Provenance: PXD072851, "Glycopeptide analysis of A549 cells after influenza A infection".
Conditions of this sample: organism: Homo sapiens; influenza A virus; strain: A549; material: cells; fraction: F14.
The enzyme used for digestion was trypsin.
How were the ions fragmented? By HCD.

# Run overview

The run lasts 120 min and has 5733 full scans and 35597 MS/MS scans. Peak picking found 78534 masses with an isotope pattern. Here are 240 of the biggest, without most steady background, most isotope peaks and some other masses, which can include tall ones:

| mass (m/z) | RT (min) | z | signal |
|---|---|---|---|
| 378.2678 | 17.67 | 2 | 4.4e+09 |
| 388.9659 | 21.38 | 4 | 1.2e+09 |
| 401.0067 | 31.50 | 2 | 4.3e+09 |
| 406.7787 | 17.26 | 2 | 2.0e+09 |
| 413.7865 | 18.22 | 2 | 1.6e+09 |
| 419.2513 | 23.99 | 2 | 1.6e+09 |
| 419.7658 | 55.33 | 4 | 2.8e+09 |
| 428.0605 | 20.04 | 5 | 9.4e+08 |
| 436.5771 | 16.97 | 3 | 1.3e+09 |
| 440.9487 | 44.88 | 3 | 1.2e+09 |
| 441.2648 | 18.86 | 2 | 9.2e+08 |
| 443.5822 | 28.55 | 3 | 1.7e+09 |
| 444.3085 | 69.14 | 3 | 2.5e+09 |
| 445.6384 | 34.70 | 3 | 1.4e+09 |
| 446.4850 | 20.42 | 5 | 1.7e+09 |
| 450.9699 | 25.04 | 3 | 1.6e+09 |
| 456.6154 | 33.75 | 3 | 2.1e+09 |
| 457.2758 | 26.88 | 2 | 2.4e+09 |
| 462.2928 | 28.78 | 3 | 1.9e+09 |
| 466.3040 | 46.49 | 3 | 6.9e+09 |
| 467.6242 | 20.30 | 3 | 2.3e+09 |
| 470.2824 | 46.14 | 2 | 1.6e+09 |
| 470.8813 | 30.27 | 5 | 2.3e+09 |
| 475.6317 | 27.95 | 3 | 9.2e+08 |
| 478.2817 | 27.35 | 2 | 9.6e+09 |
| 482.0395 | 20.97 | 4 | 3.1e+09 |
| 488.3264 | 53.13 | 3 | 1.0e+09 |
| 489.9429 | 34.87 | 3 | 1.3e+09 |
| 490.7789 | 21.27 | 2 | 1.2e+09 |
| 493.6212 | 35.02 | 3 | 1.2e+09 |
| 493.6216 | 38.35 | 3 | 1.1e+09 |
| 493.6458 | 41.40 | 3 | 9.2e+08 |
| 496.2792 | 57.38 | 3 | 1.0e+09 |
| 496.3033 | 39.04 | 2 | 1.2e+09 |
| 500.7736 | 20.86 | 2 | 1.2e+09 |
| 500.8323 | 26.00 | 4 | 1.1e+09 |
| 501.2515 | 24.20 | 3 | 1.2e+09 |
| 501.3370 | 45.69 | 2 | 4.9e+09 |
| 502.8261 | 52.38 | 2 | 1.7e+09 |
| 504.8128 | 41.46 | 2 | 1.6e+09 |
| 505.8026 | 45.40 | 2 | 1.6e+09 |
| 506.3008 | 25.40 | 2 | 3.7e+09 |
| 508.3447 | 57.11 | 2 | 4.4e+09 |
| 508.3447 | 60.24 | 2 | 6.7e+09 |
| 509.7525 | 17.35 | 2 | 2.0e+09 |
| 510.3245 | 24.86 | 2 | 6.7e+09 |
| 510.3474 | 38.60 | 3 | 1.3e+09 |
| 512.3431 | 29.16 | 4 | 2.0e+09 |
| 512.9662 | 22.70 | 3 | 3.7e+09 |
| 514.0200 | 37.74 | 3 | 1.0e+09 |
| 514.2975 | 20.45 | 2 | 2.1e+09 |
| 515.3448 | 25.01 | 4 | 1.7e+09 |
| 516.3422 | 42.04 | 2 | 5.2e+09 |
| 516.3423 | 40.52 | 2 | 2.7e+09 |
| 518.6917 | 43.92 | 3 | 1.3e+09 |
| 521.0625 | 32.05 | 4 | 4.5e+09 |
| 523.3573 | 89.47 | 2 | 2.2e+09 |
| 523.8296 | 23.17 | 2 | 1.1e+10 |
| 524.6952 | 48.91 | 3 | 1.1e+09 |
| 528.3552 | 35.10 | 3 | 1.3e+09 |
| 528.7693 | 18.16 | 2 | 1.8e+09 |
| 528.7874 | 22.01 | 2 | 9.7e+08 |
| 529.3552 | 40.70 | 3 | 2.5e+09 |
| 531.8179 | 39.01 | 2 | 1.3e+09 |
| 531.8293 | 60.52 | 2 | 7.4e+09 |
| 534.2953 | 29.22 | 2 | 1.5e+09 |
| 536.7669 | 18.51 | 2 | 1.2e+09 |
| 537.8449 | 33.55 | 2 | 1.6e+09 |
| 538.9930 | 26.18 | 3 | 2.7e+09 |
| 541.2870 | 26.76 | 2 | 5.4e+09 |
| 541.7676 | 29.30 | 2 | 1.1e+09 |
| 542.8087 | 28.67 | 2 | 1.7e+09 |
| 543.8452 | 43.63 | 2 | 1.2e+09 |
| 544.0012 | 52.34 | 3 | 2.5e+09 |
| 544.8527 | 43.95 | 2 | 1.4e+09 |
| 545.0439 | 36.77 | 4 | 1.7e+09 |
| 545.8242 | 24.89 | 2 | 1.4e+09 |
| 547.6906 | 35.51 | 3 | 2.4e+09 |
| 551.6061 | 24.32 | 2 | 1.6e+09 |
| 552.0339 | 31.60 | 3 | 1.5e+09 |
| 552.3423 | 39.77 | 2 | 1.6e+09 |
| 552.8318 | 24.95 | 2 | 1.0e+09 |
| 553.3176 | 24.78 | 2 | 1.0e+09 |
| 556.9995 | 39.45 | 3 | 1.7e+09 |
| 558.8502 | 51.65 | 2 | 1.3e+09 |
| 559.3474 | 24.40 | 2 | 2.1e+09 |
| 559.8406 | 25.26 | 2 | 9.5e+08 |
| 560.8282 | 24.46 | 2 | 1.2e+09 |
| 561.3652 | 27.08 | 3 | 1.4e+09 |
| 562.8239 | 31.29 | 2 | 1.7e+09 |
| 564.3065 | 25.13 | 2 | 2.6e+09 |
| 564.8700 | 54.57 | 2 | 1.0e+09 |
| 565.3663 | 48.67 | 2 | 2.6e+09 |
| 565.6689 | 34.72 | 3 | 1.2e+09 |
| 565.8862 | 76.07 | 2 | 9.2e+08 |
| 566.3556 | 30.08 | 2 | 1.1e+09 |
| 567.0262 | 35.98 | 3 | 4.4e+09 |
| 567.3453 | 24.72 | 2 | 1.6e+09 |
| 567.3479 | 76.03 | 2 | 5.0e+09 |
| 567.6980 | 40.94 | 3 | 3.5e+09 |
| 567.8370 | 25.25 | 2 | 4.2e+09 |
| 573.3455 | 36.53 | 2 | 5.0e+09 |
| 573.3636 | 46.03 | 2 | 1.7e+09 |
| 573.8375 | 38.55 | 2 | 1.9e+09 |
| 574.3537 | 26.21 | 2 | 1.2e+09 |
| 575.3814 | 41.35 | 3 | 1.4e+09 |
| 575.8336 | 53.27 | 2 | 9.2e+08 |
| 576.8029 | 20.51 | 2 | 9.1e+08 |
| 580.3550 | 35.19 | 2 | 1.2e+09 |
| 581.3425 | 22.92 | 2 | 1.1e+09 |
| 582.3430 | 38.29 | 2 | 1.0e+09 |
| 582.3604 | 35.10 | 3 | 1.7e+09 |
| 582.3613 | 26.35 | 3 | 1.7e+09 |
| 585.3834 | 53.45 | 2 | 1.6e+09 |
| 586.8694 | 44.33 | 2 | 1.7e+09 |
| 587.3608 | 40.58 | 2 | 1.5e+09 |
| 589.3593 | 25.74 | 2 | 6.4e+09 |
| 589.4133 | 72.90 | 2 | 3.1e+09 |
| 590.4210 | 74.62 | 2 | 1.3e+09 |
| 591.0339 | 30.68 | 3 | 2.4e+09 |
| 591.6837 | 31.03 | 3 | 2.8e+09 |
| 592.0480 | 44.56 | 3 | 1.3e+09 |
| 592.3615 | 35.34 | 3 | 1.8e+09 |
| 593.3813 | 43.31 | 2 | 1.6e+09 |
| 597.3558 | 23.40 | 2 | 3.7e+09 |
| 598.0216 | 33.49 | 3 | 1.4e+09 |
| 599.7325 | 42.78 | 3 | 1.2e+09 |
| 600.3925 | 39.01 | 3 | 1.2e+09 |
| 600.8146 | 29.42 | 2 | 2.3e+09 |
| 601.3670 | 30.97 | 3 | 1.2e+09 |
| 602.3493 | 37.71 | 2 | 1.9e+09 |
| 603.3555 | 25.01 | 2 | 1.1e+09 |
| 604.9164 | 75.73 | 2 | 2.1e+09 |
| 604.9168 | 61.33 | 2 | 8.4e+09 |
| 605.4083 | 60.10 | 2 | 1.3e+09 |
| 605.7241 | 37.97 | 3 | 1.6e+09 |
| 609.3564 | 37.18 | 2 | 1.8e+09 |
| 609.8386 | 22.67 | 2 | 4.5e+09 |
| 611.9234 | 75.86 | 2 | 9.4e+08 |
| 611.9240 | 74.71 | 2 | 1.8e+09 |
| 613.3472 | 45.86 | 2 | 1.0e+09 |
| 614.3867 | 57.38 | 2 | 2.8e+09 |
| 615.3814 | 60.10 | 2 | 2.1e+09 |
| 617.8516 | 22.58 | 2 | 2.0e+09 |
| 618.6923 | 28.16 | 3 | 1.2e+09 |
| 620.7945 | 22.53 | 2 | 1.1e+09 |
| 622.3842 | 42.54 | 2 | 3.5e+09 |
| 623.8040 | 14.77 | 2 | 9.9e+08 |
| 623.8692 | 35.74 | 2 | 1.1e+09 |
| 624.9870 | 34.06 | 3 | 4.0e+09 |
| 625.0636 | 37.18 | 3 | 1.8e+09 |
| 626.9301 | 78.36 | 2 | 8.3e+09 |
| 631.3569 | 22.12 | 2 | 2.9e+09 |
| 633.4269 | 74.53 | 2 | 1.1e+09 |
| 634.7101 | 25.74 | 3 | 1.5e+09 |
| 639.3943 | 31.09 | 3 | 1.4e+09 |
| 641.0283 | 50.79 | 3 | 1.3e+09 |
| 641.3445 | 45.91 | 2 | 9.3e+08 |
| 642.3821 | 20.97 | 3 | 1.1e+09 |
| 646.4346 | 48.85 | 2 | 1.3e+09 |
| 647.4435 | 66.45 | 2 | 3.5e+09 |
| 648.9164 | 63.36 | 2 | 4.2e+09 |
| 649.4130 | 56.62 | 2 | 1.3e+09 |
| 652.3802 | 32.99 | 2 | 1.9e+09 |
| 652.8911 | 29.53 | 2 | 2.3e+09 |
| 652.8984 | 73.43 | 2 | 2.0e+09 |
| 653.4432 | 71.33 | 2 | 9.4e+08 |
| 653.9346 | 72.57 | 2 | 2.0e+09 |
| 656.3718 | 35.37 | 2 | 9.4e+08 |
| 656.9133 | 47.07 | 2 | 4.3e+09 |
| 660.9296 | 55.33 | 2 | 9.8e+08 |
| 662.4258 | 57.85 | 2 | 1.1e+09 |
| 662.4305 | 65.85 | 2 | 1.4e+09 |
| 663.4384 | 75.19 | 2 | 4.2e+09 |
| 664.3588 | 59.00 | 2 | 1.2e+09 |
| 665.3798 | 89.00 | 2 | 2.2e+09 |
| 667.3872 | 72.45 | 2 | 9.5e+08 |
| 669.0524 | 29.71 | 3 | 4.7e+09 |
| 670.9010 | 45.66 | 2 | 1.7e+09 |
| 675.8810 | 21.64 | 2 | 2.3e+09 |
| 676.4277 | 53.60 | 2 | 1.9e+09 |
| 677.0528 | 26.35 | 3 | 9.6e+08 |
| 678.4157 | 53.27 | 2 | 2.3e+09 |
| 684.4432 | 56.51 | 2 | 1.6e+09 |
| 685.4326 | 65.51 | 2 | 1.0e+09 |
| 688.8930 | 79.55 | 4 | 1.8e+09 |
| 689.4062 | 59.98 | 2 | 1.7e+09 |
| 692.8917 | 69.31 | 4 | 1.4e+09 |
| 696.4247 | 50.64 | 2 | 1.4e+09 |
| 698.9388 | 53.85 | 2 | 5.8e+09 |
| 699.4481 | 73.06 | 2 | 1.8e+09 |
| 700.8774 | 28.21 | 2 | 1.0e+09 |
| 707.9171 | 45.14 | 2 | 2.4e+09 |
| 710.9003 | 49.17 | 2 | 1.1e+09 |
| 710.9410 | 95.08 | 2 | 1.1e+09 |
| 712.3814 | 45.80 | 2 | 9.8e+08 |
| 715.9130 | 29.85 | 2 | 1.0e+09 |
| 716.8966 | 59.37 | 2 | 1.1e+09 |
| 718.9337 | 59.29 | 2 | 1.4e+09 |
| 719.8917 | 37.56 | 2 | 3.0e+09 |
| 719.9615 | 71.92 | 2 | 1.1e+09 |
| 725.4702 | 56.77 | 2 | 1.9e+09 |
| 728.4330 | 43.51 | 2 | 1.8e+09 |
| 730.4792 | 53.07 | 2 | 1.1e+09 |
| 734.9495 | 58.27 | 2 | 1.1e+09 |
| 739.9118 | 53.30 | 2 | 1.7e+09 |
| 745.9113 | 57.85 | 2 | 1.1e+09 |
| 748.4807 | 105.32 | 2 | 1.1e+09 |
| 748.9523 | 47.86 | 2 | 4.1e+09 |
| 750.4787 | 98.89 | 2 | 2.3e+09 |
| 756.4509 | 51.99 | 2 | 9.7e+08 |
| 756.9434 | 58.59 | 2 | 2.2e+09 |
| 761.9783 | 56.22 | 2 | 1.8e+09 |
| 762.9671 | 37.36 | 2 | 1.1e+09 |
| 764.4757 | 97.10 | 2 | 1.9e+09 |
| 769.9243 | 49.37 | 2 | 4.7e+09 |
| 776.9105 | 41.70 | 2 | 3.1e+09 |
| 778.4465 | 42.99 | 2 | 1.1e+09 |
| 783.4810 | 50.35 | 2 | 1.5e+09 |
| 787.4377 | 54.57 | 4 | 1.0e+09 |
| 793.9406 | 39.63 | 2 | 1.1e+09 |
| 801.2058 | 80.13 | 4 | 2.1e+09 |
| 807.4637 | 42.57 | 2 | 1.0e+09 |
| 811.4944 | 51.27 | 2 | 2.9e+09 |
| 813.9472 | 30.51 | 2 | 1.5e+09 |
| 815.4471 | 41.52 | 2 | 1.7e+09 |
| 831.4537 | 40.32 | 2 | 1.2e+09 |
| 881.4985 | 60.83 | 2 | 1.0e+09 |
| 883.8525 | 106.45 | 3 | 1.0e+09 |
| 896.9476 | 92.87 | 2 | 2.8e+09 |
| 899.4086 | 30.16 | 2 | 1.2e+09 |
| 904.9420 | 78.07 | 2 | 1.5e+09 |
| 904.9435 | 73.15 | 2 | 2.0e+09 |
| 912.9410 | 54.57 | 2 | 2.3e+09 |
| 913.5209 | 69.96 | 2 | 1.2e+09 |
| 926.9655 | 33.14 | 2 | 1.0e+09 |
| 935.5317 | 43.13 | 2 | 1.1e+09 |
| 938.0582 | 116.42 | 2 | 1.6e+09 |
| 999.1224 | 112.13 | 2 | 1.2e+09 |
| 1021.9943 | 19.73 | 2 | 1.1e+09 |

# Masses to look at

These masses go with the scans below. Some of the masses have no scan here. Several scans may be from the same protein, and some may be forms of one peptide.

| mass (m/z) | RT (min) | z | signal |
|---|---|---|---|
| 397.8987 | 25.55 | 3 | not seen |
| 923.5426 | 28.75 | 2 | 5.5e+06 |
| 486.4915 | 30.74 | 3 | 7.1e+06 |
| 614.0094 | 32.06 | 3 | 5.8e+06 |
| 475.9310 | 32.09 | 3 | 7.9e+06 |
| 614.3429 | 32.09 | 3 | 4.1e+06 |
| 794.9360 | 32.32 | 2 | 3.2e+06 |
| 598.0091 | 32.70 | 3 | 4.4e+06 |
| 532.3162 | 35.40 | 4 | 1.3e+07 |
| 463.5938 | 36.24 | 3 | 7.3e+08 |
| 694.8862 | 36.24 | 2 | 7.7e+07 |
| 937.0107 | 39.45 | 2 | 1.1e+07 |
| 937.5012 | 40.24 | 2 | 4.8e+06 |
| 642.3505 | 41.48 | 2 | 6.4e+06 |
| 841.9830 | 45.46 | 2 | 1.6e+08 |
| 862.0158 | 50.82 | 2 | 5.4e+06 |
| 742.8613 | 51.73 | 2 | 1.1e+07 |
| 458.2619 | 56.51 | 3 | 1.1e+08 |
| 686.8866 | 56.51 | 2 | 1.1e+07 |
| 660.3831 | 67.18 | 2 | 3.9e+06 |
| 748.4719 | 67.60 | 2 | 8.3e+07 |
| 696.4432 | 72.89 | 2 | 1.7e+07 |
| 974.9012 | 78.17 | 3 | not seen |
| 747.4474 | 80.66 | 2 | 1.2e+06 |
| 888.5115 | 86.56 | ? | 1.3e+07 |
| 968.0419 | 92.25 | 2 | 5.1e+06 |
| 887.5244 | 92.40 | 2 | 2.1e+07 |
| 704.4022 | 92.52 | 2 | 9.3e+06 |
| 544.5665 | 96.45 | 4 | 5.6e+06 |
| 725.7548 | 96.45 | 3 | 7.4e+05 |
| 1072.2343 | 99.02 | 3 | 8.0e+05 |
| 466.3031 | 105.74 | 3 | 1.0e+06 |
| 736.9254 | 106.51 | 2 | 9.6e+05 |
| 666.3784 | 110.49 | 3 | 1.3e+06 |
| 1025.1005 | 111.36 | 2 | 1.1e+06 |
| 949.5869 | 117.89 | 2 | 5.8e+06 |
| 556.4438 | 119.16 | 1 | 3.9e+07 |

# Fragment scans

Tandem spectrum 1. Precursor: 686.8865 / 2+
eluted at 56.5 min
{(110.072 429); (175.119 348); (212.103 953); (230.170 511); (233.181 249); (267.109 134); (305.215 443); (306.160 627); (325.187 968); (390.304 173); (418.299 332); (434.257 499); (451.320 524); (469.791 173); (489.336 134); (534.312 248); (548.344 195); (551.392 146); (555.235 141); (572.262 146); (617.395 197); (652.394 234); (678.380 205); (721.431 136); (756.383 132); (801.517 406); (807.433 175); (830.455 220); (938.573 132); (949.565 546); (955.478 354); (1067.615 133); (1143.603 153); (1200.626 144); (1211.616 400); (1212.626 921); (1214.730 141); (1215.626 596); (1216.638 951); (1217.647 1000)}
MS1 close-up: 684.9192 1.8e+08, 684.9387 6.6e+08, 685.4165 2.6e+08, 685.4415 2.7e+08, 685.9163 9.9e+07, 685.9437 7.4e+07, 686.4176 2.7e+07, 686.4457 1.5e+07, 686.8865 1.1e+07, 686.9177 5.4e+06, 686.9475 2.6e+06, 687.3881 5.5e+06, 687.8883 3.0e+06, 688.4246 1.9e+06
Candidate sequences:
1. (+304.21)-LAQALHEMR (0.99)
Peak assignments:
110.072 → imm. H
175.119 → y1
305.215 → cleaved tag
306.160 → y2
390.304 → a1
418.299 → b1
469.791 → b6²⁺
489.336 → b2
534.312 → b7²⁺
555.235 → y4-NH3
572.262 → y4
617.395 → b3
678.380 → precursor-NH3²⁺
756.383 → y6
801.517 → b5
938.573 → b6
955.478 → y8
1067.615 → b7

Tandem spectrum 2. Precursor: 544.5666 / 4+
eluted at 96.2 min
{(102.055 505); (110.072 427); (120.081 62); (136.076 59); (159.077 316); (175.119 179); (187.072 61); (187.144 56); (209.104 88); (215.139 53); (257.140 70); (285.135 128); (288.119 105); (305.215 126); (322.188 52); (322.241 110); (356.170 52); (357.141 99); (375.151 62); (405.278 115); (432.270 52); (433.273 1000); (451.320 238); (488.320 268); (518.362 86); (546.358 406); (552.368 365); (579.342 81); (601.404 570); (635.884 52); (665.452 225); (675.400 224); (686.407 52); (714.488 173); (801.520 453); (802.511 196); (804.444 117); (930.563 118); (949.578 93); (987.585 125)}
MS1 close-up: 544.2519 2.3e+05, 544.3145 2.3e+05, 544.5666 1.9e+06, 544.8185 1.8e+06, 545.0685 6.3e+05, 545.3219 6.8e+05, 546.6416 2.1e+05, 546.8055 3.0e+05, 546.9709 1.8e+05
Candidate sequences:
1. (+304.21)-QIEETLAHFHLTK(+304.21) (0.99)
Peak assignments:
102.055 → imm. E
110.072 → imm. H
120.081 → imm. F
187.144 → TL-CO internal
209.104 → AH internal
215.139 → TL internal
257.140 → HF-CO internal
285.135 → HF internal
305.215 → cleaved tag
322.188 → LAH internal
356.170 → AHF internal
405.278 → a1
433.273 → b1
451.320 → y1
518.362 → a2
546.358 → b2
552.368 → y2
579.342 → y7²⁺
635.884 → y8²⁺
665.452 → y3
675.400 → b3
686.407 → y9²⁺
802.511 → y4
804.444 → b4
949.578 → y5

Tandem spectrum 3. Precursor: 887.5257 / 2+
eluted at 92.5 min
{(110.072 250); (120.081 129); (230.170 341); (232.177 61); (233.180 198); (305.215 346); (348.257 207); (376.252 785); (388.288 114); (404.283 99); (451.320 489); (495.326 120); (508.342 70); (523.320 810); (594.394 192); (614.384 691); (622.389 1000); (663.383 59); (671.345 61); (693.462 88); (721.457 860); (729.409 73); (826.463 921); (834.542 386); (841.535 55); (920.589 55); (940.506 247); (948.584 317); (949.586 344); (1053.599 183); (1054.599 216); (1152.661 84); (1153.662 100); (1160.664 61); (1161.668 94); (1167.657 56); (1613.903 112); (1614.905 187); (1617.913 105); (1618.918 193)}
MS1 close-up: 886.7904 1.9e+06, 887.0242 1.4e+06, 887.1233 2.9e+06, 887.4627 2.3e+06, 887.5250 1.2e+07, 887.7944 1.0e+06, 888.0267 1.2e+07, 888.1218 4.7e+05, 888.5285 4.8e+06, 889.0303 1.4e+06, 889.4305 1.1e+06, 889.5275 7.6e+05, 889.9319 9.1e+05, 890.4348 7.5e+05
Candidate sequences:
1. (+304.21)-AFVVLNPDYK(+304.21) (0.99)
Peak assignments:
120.081 → imm. F
305.215 → cleaved tag
348.257 → a1
376.252 → b1
451.320 → y1
495.326 → a2
523.320 → b2
594.394 → a3
614.384 → y2
622.389 → b3
693.462 → a4
721.457 → b4
729.409 → y3
826.463 → y4
834.542 → b5
920.589 → a6
940.506 → y5
948.584 → b6
949.586 → b6+i
1053.599 → y6
1054.599 → y6+i
1152.661 → y7
1153.662 → y7+i
1160.664 → b8

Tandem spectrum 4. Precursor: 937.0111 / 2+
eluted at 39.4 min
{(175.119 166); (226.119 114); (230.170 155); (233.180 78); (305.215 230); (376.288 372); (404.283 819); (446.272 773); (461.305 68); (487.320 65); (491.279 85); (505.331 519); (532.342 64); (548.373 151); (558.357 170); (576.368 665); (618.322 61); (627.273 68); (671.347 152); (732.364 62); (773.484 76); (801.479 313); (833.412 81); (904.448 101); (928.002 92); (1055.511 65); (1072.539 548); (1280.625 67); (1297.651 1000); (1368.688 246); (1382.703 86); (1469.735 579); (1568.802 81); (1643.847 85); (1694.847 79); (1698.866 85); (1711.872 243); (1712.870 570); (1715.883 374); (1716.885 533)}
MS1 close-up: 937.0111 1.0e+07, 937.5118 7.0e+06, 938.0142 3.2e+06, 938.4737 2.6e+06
Candidate sequences:
1. (+304.21)-VTAPQPAATNGDLASR (0.99)
Peak assignments:
175.119 → y1
226.119 → PQ internal
305.215 → cleaved tag
376.288 → a1
404.283 → b1
446.272 → y4
487.320 → b2-H2O
505.331 → b2
548.373 → a3
558.357 → b3-H2O
576.368 → b3
618.322 → y6
732.364 → y7
773.484 → a5
801.479 → b5
833.412 → y8
904.448 → y9
928.002 → precursor-H2O²⁺
1055.511 → y11-NH3
1072.539 → y11
1280.625 → y13-NH3
1297.651 → y13
1368.688 → y14
1469.735 → y15

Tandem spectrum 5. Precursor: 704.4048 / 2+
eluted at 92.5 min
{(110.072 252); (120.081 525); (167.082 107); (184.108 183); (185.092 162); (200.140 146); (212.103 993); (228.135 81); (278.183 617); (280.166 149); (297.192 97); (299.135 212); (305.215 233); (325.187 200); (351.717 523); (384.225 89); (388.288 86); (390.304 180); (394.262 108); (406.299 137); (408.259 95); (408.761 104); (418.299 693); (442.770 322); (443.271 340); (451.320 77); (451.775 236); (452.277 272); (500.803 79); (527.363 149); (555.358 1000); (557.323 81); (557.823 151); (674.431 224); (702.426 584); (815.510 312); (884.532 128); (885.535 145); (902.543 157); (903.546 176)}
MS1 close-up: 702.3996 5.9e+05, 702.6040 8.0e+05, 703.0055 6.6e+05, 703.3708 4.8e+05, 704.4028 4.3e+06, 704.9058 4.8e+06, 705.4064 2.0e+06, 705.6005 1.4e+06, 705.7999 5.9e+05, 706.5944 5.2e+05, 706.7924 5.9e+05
Candidate sequences: not identified

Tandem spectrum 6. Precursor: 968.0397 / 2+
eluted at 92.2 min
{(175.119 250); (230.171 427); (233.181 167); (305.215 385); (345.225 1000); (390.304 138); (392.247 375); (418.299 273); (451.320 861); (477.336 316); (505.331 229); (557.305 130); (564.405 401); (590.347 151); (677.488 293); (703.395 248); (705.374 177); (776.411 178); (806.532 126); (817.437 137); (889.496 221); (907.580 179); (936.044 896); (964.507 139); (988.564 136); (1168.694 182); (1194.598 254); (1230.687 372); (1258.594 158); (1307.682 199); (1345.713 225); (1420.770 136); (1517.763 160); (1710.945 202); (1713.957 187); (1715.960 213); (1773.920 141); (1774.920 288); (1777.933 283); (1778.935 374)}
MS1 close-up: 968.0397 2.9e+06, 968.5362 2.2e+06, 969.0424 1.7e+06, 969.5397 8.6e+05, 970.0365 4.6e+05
Candidate sequences:
1. (+304.21)-SIM(+15.99)DNFTEIIK(+304.21) (0.99)
Peak assignments:
305.215 → cleaved tag
392.247 → b1
451.320 → y1
477.336 → a2
505.331 → b2
564.405 → y2
677.488 → y3
703.395 → b4-CH4SO
806.532 → y4
817.437 → b5-CH4SO
907.580 → y5
936.044 → precursor-CH4SO²⁺
964.507 → b6-CH4SO
1168.694 → y7
1194.598 → b8-CH4SO
1258.594 → b8
1307.682 → b9-CH4SO
1420.770 → b10-CH4SO

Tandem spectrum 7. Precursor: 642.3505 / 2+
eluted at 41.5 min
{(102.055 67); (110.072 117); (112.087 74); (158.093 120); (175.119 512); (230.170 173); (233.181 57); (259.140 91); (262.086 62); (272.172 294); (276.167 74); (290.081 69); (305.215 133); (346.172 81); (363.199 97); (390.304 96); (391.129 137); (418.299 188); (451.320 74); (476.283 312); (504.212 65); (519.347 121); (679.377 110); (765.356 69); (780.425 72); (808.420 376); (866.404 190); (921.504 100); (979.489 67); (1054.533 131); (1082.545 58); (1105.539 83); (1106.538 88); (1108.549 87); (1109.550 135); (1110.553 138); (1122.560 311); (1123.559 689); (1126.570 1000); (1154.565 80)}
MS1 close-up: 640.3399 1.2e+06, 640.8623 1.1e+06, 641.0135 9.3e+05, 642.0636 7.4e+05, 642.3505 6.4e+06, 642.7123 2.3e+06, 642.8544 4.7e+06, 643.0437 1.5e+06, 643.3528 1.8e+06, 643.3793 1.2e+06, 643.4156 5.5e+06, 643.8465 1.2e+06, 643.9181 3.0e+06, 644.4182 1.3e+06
Candidate sequences:
1. (+304.21)-LTC(+57.02)EISTR (0.99)
Peak assignments:
102.055 → imm. E
112.087 → imm. R-NH3
158.093 → y1-NH3
175.119 → y1
259.140 → y2-NH3
276.167 → y2
305.215 → cleaved tag
346.172 → y3-NH3
363.199 → y3
390.304 → a1
391.129 → TC(+57.02)E internal
418.299 → b1
476.283 → y4
504.212 → TC(+57.02)EI internal
519.347 → b2
679.377 → b3
765.356 → y6
780.425 → a4
808.420 → b4
866.404 → y7
921.504 → b5

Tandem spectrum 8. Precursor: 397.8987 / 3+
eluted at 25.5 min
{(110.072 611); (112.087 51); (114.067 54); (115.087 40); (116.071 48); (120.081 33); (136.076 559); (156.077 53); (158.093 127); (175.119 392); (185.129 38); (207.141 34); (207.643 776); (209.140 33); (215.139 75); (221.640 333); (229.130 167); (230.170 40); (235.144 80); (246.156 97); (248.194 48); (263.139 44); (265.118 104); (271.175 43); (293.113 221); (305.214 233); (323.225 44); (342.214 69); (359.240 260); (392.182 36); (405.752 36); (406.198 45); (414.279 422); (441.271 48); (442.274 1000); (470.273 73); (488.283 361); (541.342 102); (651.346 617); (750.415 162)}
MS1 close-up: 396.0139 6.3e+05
Candidate sequences:
1. (+304.21)-HVYEIAR (0.99)
Peak assignments:
110.072 → imm. H
112.087 → imm. R-NH3
136.076 → imm. Y
158.093 → y1-NH3
175.119 → y1
185.129 → IA internal
221.640 → b1²⁺
229.130 → y2-NH3
235.144 → VY-CO internal
246.156 → y2
263.139 → VY internal
265.118 → YE-CO internal
271.175 → b2²⁺
293.113 → YE internal
305.214 → cleaved tag
342.214 → y3-NH3
359.240 → y3
392.182 → VYE internal
406.198 → YEI internal
414.279 → a1
442.274 → b1
470.273 → y4-H2O
488.283 → y4
541.342 → b2
651.346 → y5
750.415 → y6

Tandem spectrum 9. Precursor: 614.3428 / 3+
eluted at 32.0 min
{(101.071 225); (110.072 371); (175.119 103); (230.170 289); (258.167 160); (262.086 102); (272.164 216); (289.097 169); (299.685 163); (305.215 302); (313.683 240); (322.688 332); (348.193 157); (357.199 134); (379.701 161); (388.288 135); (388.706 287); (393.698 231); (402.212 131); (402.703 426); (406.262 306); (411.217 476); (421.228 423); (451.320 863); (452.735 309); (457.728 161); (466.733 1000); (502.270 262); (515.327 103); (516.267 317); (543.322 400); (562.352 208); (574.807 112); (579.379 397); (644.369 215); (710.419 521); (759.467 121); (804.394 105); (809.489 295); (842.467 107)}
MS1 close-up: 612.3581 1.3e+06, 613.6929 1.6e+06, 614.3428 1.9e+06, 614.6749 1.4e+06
Candidate sequences:
1. (+304.21)-THTC(+57.02)QVVMQK(+304.21) as its M+1 isotope (0.99)
Peak assignments:
101.071 → imm. Q
110.072 → imm. H
262.086 → TC(+57.02) internal
272.164 → b2²⁺
289.097 → C(+57.02)Q internal
305.215 → cleaved tag
313.683 → b3-H2O²⁺
322.688 → b3²⁺
393.698 → b4-H2O²⁺
402.703 → b4²⁺
406.262 → b1
451.320 → y1
457.728 → b5-H2O²⁺
466.733 → b5²⁺
515.327 → a2
516.267 → b6²⁺
543.322 → b2
562.352 → y2-NH3
579.379 → y2
644.369 → b3
710.419 → y3
804.394 → b4
809.489 → y4

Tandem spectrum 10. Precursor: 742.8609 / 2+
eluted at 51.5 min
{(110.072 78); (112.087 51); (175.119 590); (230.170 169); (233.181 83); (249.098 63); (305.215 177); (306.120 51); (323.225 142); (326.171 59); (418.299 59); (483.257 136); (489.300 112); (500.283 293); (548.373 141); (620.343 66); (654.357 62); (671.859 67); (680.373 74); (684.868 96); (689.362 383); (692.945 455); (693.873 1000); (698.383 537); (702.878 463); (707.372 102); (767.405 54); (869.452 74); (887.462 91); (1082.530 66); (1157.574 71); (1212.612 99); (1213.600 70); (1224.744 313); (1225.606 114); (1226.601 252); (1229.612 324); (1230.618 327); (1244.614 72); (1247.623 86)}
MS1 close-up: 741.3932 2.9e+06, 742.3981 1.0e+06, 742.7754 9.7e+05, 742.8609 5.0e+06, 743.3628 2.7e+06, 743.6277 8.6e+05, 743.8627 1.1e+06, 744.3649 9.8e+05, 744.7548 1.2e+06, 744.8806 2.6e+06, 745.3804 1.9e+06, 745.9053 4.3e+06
Candidate sequences: no peptide assigned

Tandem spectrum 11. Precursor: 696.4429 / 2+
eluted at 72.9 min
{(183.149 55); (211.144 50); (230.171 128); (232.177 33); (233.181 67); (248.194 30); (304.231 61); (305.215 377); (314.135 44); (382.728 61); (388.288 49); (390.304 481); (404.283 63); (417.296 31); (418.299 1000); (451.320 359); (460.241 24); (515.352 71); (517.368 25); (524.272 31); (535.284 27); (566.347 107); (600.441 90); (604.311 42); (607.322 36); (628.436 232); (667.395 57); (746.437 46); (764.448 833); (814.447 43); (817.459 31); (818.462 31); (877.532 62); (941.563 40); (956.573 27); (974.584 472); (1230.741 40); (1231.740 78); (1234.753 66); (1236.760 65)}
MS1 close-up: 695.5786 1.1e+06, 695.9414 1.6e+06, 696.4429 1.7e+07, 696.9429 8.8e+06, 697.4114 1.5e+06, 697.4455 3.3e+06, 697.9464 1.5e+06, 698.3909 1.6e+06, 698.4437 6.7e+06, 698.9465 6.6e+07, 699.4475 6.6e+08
Candidate sequences:
1. (+304.21)-LPLPTDK(+304.21) (0.99)
Peak assignments:
183.149 → PL-CO internal
211.144 → PL internal
305.215 → cleaved tag
314.135 → PTD internal
382.728 → y4²⁺
390.304 → a1
418.299 → b1
451.320 → y1
515.352 → b2
524.272 → PLPTD internal
566.347 → y2
600.441 → a3
628.436 → b3
667.395 → y3
746.437 → y4-H2O
764.448 → y4
877.532 → y5
941.563 → b6
956.573 → y6-H2O
974.584 → y6

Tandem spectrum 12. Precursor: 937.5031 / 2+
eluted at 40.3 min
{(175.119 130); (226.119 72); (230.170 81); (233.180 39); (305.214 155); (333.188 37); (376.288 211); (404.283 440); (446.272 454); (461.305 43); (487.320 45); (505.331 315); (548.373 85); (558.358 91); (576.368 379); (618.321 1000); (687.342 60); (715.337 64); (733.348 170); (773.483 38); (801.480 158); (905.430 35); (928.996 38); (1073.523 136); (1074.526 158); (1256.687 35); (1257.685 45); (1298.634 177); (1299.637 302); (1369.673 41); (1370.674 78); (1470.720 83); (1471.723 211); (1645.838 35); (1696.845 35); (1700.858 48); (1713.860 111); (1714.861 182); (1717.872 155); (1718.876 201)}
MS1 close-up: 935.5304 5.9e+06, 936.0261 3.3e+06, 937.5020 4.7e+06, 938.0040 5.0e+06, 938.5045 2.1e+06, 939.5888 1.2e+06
Against scan 4, the neutral mass is about 0.98 Da heavier. Shared peaks include scan 4's b1, b2, b3, b5, y1, y4 and y6. Moved by the same mass: that scan's y7 to 733.348, y9 to 905.430, y11 to 1073.523, y13 to 1298.634, y14 to 1369.673.
Candidate sequences:
1. (+304.21)-VTAPQPAATN(+0.98)GDLASR (0.99)
Peak assignments:
175.119 → y1
226.119 → PQ internal
305.214 → cleaved tag
333.188 → y3
376.288 → a1
404.283 → b1
446.272 → y4
487.320 → b2-H2O
505.331 → b2
548.373 → a3
558.358 → b3-H2O
576.368 → b3
618.321 → y6
715.337 → y7-H2O
733.348 → y7
773.483 → a5
801.480 → b5
905.430 → y9
928.996 → precursor-NH3²⁺
1073.523 → y11
1074.526 → y11+i
1256.687 → b10
1257.685 → b10+i
1298.634 → y13
1369.673 → y14
1470.720 → y15

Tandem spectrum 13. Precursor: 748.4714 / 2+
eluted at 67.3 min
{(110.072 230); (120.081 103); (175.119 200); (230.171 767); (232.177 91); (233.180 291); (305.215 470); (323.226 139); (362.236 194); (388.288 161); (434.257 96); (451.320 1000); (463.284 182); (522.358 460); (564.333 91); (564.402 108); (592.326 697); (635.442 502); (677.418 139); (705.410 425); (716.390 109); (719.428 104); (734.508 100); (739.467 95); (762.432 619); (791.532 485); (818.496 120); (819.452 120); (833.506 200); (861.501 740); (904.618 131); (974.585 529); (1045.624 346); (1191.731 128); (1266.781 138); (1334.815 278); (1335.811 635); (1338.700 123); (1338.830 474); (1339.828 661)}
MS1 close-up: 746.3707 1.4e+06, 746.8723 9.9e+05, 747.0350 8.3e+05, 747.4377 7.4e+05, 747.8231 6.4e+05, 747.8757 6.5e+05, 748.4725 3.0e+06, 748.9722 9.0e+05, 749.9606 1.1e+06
Candidate sequences:
1. (+304.21)-GTEIGVLAK(+304.21) (0.99)
Peak assignments:
305.215 → cleaved tag
362.236 → b1
451.320 → y1
463.284 → b2
522.358 → y2
564.333 → a3
592.326 → b3
635.442 → y3
677.418 → a4
705.410 → b4
734.508 → y4
739.467 → precursor-H2O²⁺
762.432 → b5
791.532 → y5
833.506 → a6
861.501 → b6
904.618 → y6
974.585 → b7
1045.624 → b8

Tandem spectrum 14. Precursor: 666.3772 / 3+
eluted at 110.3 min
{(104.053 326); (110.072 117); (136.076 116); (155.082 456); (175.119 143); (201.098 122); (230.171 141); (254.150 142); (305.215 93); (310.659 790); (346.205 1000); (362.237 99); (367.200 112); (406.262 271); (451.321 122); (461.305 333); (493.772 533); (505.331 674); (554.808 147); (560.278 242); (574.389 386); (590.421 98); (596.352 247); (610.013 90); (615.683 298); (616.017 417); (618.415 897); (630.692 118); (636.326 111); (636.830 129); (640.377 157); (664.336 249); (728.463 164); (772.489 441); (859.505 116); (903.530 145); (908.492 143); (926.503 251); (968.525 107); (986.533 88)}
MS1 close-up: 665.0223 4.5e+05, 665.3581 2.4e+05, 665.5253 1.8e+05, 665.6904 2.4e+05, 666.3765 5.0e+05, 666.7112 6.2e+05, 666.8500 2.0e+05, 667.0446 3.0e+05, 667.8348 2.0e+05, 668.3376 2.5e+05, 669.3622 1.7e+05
Candidate sequences: unidentified

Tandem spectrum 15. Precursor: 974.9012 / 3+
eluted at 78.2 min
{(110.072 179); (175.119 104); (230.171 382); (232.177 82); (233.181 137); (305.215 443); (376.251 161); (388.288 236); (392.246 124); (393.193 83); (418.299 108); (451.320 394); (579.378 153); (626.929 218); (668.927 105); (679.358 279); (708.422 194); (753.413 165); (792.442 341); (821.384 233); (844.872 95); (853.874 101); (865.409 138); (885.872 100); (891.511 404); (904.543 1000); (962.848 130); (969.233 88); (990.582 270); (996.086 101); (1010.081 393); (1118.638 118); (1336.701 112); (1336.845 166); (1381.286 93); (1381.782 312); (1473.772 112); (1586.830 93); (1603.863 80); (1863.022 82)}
Candidate sequences:
1. (+304.21)-STGELVVQW(+31.99)HLK(+304.21)PVEQK(+304.21) (0.90)
Peak assignments:
110.072 → imm. H
305.215 → cleaved tag
392.246 → b1
451.320 → y1
579.378 → y2
668.927 → y6²⁺
679.358 → b4
708.422 → y3
792.442 → b5
891.511 → b6
904.543 → y5
969.233 → precursor-NH3³⁺
990.582 → b7
1010.081 → b12²⁺
1118.638 → b8
1336.701 → b9
1336.845 → y6
1473.772 → b10

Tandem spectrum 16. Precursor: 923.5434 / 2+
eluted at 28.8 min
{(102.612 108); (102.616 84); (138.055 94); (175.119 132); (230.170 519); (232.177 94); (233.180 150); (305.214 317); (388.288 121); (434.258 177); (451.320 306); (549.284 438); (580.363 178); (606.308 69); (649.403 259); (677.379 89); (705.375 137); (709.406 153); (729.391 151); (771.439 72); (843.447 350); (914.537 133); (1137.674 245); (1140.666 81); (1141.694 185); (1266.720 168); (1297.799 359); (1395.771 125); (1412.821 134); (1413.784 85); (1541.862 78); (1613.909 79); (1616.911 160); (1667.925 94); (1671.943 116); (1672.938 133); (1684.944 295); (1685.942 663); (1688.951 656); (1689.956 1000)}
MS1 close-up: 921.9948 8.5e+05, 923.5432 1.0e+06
Candidate sequences:
1. (+304.21)-EDGVK(+304.21)EEK(+304.21) (0.99)
Peak assignments:
305.214 → cleaved tag
434.258 → b1
451.320 → y1
549.284 → b2
580.363 → y2
606.308 → b3
649.403 → y6²⁺
677.379 → a4
705.375 → b4
709.406 → y3
914.537 → precursor-H2O²⁺
1137.674 → b5
1266.720 → b6
1297.799 → y6
1395.771 → b7
1412.821 → y7

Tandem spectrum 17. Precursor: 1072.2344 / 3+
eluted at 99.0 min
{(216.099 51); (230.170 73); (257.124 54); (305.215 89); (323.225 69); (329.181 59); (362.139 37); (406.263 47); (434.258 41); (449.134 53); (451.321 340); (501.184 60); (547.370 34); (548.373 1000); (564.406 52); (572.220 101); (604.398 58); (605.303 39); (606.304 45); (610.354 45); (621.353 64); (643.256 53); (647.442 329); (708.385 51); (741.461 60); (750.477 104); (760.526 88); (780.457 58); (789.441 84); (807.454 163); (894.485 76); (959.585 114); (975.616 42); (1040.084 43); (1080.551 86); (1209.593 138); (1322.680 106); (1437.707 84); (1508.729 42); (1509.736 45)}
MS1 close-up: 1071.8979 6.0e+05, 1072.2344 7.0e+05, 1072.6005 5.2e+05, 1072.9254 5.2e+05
Candidate sequences:
1. (+304.21)-TSQSVSGEEIDAM(+15.99)DVQQLSQIVPK(+304.21) as its M+1 isotope (0.98)
Peak assignments:
216.099 → SQ internal
257.124 → QQ internal
305.215 → cleaved tag
329.181 → QLS internal
362.139 → M(+15.99)DV internal
406.263 → b1
449.134 → DAM(+15.99)D internal
451.321 → y1
548.373 → y2
621.353 → b3
647.442 → y3
708.385 → b4
760.526 → y4
789.441 → b5-H2O
807.454 → b5
894.485 → b6
975.616 → y6
1080.551 → b8
1209.593 → b9
1322.680 → b10
1437.707 → b11
1508.729 → b12
1509.736 → b12+i

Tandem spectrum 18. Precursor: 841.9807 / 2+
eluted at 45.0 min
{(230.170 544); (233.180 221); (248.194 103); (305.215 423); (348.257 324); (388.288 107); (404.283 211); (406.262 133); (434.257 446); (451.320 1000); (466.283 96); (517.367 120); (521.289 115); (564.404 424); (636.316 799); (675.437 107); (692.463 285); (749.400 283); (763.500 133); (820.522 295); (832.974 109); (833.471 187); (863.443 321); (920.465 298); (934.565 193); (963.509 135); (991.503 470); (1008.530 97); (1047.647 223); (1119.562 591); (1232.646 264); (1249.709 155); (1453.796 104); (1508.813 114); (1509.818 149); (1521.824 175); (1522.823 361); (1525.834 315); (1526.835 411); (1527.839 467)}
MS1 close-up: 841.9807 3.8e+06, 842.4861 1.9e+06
Candidate sequences:
1. (+304.21)-ESDLNGAQIK(+304.21) (0.99)
Peak assignments:
305.215 → cleaved tag
406.262 → a1
434.257 → b1
451.320 → y1
521.289 → b2
564.404 → y2
636.316 → b3
675.437 → y3-NH3
692.463 → y3
749.400 → b4
763.500 → y4
820.522 → y5
832.974 → precursor-H2O²⁺
833.471 → precursor-NH3²⁺
863.443 → b5
920.465 → b6
934.565 → y6
963.509 → a7
991.503 → b7
1047.647 → y7
1119.562 → b8
1232.646 → b9
1249.709 → y9

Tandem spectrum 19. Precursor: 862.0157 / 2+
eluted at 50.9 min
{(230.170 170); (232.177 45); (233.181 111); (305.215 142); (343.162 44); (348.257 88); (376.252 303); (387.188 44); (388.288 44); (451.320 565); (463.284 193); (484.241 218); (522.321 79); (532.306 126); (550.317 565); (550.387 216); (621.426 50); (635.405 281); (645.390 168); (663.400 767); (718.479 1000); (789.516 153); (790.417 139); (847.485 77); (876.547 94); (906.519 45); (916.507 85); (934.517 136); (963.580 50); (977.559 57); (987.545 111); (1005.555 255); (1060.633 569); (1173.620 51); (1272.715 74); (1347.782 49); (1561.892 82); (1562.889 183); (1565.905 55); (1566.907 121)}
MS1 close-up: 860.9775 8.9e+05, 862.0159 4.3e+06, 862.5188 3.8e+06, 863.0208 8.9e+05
Candidate sequences:
1. (+304.21)-ASSLPSSAPAVK(+304.21) (0.99)
Peak assignments:
305.215 → cleaved tag
343.162 → PSSA internal
348.257 → a1
376.252 → b1
451.320 → y1
463.284 → b2
522.321 → a3
532.306 → b3-H2O
550.317 → b3
550.387 → y2
621.426 → y3
635.405 → a4
645.390 → b4-H2O
663.400 → b4
718.479 → y4
789.516 → y5
847.485 → b6
876.547 → y6
906.519 → a7
916.507 → b7-H2O
934.517 → b7
963.580 → y7
977.559 → a8
987.545 → b8-H2O
1005.555 → b8
1060.633 → y8
1272.715 → b11
1347.782 → y11

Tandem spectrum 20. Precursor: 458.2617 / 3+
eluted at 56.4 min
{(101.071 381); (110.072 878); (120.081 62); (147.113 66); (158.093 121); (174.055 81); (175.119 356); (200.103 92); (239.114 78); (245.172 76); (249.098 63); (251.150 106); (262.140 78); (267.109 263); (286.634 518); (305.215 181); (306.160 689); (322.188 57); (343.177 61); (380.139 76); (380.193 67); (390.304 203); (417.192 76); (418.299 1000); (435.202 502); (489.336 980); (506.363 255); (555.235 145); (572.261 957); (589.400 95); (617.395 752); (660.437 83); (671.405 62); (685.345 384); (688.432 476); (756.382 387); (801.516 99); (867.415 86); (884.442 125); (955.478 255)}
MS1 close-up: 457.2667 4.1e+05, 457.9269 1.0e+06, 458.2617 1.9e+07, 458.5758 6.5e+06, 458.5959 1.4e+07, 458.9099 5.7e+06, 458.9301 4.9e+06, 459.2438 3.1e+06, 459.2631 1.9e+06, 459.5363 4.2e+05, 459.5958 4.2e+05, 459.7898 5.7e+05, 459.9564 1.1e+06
The same neutral mass as scan 1, in a different charge state and at about the same time. The peaks in common include that scan's b2, b3, b5, y1, y2, y4, y6 and y8.
Candidate sequences:
1. (+304.21)-LAQALHEMR (0.99)
Peak assignments:
101.071 → imm. Q
110.072 → imm. H
158.093 → y1-NH3
175.119 → y1
200.103 → AQ internal
239.114 → HE-CO internal
249.098 → HE-H2O internal
251.150 → LH internal
267.109 → HE internal
286.634 → y4²⁺
305.215 → cleaved tag
306.160 → y2
322.188 → ALH internal
343.177 → y5²⁺
380.193 → LHE internal
390.304 → a1
417.192 → y3-H2O
418.299 → b1
435.202 → y3
489.336 → b2
555.235 → y4-NH3
572.261 → y4
589.400 → a3
617.395 → b3
660.437 → a4
671.405 → b4-NH3
685.345 → y5
688.432 → b4
756.382 → y6
801.516 → b5
867.415 → y7-NH3
884.442 → y7
955.478 → y8

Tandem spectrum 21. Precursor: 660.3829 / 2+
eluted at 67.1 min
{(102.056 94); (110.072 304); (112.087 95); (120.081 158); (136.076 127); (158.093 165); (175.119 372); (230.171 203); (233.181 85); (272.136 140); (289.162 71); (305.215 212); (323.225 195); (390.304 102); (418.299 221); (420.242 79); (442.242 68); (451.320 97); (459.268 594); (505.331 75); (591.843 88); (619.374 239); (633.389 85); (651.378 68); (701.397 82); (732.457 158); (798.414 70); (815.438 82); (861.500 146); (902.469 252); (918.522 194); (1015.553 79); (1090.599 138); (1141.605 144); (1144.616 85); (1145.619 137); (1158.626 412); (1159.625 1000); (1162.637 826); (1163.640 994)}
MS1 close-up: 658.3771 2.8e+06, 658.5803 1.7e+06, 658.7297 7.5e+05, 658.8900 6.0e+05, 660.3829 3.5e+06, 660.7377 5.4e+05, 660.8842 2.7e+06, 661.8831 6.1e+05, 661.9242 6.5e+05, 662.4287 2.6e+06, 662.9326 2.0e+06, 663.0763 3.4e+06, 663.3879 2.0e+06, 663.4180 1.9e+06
Candidate sequences:
1. (+304.21)-LSNLEGLGGR (0.99)
Peak assignments:
102.056 → imm. E
112.087 → imm. R-NH3
158.093 → y1-NH3
175.119 → y1
272.136 → y3-NH3
289.162 → y3
305.215 → cleaved tag
390.304 → a1
418.299 → b1
442.242 → y5-NH3
459.268 → y5
505.331 → b2
619.374 → b3
651.378 → precursor-H2O²⁺
701.397 → y7
732.457 → b4
798.414 → y8-NH3
815.438 → y8
861.500 → b5
902.469 → y9
918.522 → b6

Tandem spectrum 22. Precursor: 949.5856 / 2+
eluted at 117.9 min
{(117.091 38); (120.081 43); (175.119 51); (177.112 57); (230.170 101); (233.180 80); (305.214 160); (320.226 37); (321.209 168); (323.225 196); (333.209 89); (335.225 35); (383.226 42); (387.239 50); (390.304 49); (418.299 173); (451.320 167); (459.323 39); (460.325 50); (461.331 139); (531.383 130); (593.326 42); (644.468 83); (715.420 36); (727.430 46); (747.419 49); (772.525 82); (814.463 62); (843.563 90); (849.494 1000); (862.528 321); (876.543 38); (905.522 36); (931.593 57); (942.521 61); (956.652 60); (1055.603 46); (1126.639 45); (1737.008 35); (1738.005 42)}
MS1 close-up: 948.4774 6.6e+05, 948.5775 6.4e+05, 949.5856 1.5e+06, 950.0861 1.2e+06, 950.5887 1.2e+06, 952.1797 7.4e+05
Candidate sequences:
1. (+304.21)-LLLQAIQSFEK(+304.21) (0.99)
Peak assignments:
120.081 → imm. F
305.214 → cleaved tag
390.304 → a1
418.299 → b1
451.320 → y1
531.383 → b2
644.468 → b3
727.430 → y3
772.525 → b4
814.463 → y4
843.563 → b5
942.521 → y5
956.652 → b6
1055.603 → y6
1126.639 → y7

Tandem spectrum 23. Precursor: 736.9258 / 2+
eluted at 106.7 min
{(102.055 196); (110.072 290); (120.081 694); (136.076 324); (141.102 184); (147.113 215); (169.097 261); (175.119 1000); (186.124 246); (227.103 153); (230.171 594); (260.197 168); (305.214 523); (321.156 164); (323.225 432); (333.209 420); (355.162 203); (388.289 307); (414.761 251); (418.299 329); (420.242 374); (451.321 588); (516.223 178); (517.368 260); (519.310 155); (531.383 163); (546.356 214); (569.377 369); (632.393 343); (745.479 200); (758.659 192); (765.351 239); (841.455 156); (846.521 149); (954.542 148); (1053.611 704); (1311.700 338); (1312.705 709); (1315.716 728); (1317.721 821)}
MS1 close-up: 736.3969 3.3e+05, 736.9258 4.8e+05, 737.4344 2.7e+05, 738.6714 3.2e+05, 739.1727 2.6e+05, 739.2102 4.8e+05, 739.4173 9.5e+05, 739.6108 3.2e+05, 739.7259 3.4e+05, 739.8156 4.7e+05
Candidate sequences:
1. (+304.21)-DVLLTAFAYR (0.99)
Peak assignments:
120.081 → imm. F
136.076 → imm. Y
175.119 → y1
305.214 → cleaved tag
321.156 → y2-NH3
420.242 → b1
519.310 → b2
632.393 → b3
745.479 → b4
841.455 → y7
846.521 → b5
954.542 → y8
1053.611 → y9

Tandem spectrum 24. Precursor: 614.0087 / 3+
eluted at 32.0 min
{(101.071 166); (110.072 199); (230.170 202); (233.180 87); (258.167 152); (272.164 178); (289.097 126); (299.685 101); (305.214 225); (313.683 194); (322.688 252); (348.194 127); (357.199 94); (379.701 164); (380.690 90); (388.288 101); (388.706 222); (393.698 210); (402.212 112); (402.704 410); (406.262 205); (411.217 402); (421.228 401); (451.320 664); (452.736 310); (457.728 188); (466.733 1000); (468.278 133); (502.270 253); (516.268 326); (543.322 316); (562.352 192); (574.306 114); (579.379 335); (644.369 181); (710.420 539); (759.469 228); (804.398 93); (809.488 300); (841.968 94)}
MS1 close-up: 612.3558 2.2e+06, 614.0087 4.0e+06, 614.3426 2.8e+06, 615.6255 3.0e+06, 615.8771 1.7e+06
Candidate sequences:
1. (+304.21)-THTC(+57.02)QVVMQK(+304.21) (0.99)
Peak assignments:
101.071 → imm. Q
110.072 → imm. H
272.164 → b2²⁺
289.097 → C(+57.02)Q internal
305.214 → cleaved tag
313.683 → b3-H2O²⁺
322.688 → b3²⁺
393.698 → b4-H2O²⁺
402.704 → b4²⁺
406.262 → b1
451.320 → y1
457.728 → b5-H2O²⁺
466.733 → b5²⁺
516.268 → b6²⁺
543.322 → b2
562.352 → y2-NH3
579.379 → y2
644.369 → b3
710.420 → y3
804.398 → b4
809.488 → y4

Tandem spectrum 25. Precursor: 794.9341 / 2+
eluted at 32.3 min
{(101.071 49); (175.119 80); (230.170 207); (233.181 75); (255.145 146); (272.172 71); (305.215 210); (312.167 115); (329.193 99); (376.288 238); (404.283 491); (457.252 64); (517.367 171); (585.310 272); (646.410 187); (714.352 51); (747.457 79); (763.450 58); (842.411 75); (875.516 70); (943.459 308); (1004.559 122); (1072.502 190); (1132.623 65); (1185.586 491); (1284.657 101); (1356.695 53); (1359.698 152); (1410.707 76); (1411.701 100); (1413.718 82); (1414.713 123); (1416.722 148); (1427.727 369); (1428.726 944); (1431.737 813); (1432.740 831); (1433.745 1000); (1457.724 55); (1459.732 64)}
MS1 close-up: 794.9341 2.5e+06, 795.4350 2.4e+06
Candidate sequences:
1. (+304.21)-VLETQEQQGPR (0.99)
Peak assignments:
101.071 → imm. Q
175.119 → y1
255.145 → y2-NH3
272.172 → y2
305.215 → cleaved tag
312.167 → y3-NH3
329.193 → y3
376.288 → a1
404.283 → b1
457.252 → y4
517.367 → b2
585.310 → y5
646.410 → b3
714.352 → y6
747.457 → b4
842.411 → y7
875.516 → b5
943.459 → y8
1004.559 → b6
1072.502 → y9
1132.623 → b7
1185.586 → y10

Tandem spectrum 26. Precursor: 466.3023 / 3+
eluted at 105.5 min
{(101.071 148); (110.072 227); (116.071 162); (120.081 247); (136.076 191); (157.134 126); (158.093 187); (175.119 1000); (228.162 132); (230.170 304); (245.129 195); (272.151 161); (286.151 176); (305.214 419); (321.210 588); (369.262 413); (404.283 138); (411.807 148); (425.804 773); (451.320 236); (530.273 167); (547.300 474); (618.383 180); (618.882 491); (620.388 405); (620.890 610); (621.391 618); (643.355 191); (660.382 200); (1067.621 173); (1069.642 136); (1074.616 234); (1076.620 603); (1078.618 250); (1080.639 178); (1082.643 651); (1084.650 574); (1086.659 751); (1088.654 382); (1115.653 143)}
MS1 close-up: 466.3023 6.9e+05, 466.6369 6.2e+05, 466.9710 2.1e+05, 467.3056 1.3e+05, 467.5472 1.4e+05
Candidate sequences: no peptide assigned

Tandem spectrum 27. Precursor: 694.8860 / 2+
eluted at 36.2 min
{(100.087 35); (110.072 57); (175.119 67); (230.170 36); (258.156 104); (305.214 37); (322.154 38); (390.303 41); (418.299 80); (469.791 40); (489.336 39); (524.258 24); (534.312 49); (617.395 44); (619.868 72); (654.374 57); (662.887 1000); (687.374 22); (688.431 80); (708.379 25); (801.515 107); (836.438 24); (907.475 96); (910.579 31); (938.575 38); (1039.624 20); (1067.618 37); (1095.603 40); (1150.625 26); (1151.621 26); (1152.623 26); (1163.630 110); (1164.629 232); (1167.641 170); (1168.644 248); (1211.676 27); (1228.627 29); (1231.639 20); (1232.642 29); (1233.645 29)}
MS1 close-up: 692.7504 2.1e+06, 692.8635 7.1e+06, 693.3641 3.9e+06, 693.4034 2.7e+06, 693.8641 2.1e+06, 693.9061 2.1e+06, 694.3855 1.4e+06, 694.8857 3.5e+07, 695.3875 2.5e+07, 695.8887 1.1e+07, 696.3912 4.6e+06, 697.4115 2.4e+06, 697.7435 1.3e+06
Relative to scan 20, this peptide measures about 15.99 Da heavier. Shared peaks include that scan's b1, b2, b3, b4, b5 and y1. Moved by the same mass: scan 20's y2 to 322.154.
Candidate sequences:
1. (+304.21)-LAQALHEM(+15.99)R (0.99)
Peak assignments:
110.072 → imm. H
175.119 → y1
258.156 → y2-CH4SO
305.214 → cleaved tag
322.154 → y2
390.303 → a1
418.299 → b1
469.791 → b6²⁺
489.336 → b2
524.258 → y4-CH4SO
534.312 → b7²⁺
617.395 → b3
662.887 → precursor-CH4SO²⁺
688.431 → b4
708.379 → y6-CH4SO
801.515 → b5
836.438 → y7-CH4SO
907.475 → y8-CH4SO
910.579 → a6
938.575 → b6
1039.624 → a7
1067.618 → b7

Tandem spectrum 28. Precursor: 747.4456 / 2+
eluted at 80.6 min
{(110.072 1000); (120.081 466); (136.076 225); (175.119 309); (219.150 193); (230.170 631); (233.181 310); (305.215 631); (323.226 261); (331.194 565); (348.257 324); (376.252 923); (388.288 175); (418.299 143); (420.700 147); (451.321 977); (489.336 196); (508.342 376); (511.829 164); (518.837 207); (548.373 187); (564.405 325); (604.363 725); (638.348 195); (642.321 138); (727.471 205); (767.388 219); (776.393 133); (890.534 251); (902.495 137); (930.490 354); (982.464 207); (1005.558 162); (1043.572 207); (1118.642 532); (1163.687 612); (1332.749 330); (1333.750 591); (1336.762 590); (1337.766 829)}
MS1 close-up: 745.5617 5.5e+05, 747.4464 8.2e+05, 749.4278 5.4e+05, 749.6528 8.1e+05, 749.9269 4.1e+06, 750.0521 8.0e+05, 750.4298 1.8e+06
Candidate sequences:
1. (+304.21)-AIDYYLK(+304.21) (0.99)
Peak assignments:
136.076 → imm. Y
305.215 → cleaved tag
348.257 → a1
376.252 → b1
451.321 → y1
489.336 → b2
564.405 → y2
604.363 → b3
727.471 → y3
890.534 → y4
902.495 → a5
930.490 → b5
1005.558 → y5
1043.572 → b6
1118.642 → y6

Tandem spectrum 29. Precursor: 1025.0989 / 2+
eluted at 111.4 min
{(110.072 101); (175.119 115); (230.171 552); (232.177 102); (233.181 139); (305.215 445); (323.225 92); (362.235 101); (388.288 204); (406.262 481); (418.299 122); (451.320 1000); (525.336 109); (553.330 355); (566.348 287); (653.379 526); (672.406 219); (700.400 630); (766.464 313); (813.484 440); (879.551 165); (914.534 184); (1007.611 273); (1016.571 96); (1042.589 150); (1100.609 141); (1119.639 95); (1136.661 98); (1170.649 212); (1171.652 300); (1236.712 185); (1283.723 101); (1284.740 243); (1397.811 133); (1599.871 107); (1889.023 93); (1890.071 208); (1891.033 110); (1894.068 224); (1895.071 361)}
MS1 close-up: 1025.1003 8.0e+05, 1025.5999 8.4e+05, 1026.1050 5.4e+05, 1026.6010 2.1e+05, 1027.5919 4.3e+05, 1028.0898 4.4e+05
Candidate sequences:
1. (+304.21)-TFFLTQGALLSDK(+304.21) (0.99)
Peak assignments:
305.215 → cleaved tag
406.262 → b1
451.320 → y1
525.336 → a2
553.330 → b2
566.348 → y2
653.379 → y3
672.406 → a3
700.400 → b3
766.464 → y4
813.484 → b4
879.551 → y5
914.534 → b5
1007.611 → y7
1042.589 → b6
1170.649 → b8
1171.652 → b8+i
1236.712 → y9
1283.723 → b9

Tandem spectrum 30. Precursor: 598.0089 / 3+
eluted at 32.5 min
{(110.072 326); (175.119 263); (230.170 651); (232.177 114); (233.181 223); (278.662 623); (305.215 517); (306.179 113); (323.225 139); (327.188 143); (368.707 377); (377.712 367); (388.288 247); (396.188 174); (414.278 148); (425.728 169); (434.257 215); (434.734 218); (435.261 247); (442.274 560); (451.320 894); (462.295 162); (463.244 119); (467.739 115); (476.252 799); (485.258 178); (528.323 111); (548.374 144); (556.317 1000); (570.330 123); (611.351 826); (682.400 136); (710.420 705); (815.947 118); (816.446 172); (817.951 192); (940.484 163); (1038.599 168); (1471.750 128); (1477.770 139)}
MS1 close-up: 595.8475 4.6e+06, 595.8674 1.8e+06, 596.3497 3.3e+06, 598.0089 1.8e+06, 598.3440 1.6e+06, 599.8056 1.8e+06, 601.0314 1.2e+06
Candidate sequences:
1. (+304.21)-HNPTNTIVC(+57.02)K(+304.21) (0.99)
Peak assignments:
110.072 → imm. H
278.662 → b2²⁺
305.215 → cleaved tag
306.179 → y2²⁺
327.188 → b3²⁺
368.707 → b4-H2O²⁺
377.712 → b4²⁺
414.278 → a1
425.728 → b5-H2O²⁺
434.734 → b5²⁺
442.274 → b1
451.320 → y1
476.252 → b6-H2O²⁺
485.258 → b6²⁺
528.323 → a2
556.317 → b2
570.330 → y7²⁺
611.351 → y2
710.420 → y3
1038.599 → y6

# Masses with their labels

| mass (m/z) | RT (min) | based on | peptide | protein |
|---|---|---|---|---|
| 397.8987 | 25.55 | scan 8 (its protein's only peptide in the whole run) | (+304.21)-HVYEIAR | MRPL11 (rests on one peptide) |
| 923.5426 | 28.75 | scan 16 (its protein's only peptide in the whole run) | (+304.21)-EDGVK(+304.21)EEK(+304.21) | ZC3H18 (rests on one peptide) |
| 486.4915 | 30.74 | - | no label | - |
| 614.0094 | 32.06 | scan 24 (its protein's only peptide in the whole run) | (+304.21)-THTC(+57.02)QVVMQK(+304.21) | ZNF280D (rests on one peptide) |
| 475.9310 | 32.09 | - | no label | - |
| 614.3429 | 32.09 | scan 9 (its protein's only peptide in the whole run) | (+304.21)-THTC(+57.02)QVVMQK(+304.21) as its M+1 isotope | ZNF280D (rests on one peptide) |
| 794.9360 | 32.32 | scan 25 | (+304.21)-VLETQEQQGPR | FANCG |
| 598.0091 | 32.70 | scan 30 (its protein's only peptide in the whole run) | (+304.21)-HNPTNTIVC(+57.02)K(+304.21) | OSBPL10 (rests on one peptide) |
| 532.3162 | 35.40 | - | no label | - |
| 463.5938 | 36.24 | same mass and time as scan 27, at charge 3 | (+304.21)-LAQALHEM(+15.99)R | LMNB1 |
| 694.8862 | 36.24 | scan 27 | (+304.21)-LAQALHEM(+15.99)R | LMNB1 |
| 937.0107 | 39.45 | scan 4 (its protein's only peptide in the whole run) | (+304.21)-VTAPQPAATNGDLASR | ATP2C1 (rests on one peptide) |
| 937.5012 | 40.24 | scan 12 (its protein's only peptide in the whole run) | (+304.21)-VTAPQPAATN(+0.98)GDLASR | ATP2C1 (rests on one peptide) |
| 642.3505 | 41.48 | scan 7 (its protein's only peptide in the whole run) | (+304.21)-LTC(+57.02)EISTR | FAM118B (rests on one peptide) |
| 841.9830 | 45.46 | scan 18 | (+304.21)-ESDLNGAQIK(+304.21) | LMNB1 |
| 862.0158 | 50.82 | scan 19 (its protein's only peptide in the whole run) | (+304.21)-ASSLPSSAPAVK(+304.21) | ZNF318 (rests on one peptide) |
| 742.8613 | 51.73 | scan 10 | no label | - |
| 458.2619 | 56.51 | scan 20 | (+304.21)-LAQALHEMR | LMNB1 |
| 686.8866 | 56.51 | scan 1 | (+304.21)-LAQALHEMR | LMNB1 |
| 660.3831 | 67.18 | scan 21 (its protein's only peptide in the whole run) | (+304.21)-LSNLEGLGGR | CHPF2 (rests on one peptide) |
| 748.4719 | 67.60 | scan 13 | (+304.21)-GTEIGVLAK(+304.21) | AK3 |
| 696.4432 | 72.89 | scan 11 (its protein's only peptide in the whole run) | (+304.21)-LPLPTDK(+304.21) | TDRD7 (rests on one peptide) |
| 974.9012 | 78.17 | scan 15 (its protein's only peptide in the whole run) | (+304.21)-STGELVVQW(+31.99)HLK(+304.21)PVEQK(+304.21) | MRPL30 (rests on one peptide) |
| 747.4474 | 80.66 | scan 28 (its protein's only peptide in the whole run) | (+304.21)-AIDYYLK(+304.21) | EDRF1 (rests on one peptide) |
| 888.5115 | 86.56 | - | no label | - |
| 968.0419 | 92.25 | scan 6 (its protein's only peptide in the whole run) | (+304.21)-SIM(+15.99)DNFTEIIK(+304.21) | MED22 (rests on one peptide) |
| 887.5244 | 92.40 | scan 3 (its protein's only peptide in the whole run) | (+304.21)-AFVVLNPDYK(+304.21) | ACSM3 (rests on one peptide) |
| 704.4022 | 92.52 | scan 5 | no label | - |
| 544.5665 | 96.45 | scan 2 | (+304.21)-QIEETLAHFHLTK(+304.21) | HK1 |
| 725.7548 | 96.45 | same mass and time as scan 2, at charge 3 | (+304.21)-QIEETLAHFHLTK(+304.21) | HK1 |
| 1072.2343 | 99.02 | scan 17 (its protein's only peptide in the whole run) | (+304.21)-TSQSVSGEEIDAM(+15.99)DVQQLSQIVPK(+304.21) as its M+1 isotope | ATP2C1 (rests on one peptide) |
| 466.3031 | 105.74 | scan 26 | no label | - |
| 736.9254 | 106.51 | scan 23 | (+304.21)-DVLLTAFAYR | FANCG |
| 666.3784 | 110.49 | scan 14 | no label | - |
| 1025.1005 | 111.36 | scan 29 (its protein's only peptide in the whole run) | (+304.21)-TFFLTQGALLSDK(+304.21) | Neuraminidase (A0A5B8HSC8) (rests on one peptide) |
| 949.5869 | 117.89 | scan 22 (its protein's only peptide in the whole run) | (+304.21)-LLLQAIQSFEK(+304.21) | IKBKB (rests on one peptide) |
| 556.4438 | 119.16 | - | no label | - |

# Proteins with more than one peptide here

- Scans 1, 18, 20 and 27: 2 peptides of Lamin-B1 (LMNB1, P20700). These scans cover residues 125-134 and 242-250 of its 586 residues.
- Scans 4, 12 and 17: 2 peptides of Calcium-transporting ATPase type 2C member 1 (ATP2C1, P98194). These scans cover residues 198-213 and 590-613 of its 919 residues.
- Scans 23 and 25: 2 peptides of Fanconi anemia group G protein (FANCG, O15287). These scans cover residues 103-113 and 205-214 of its 622 residues.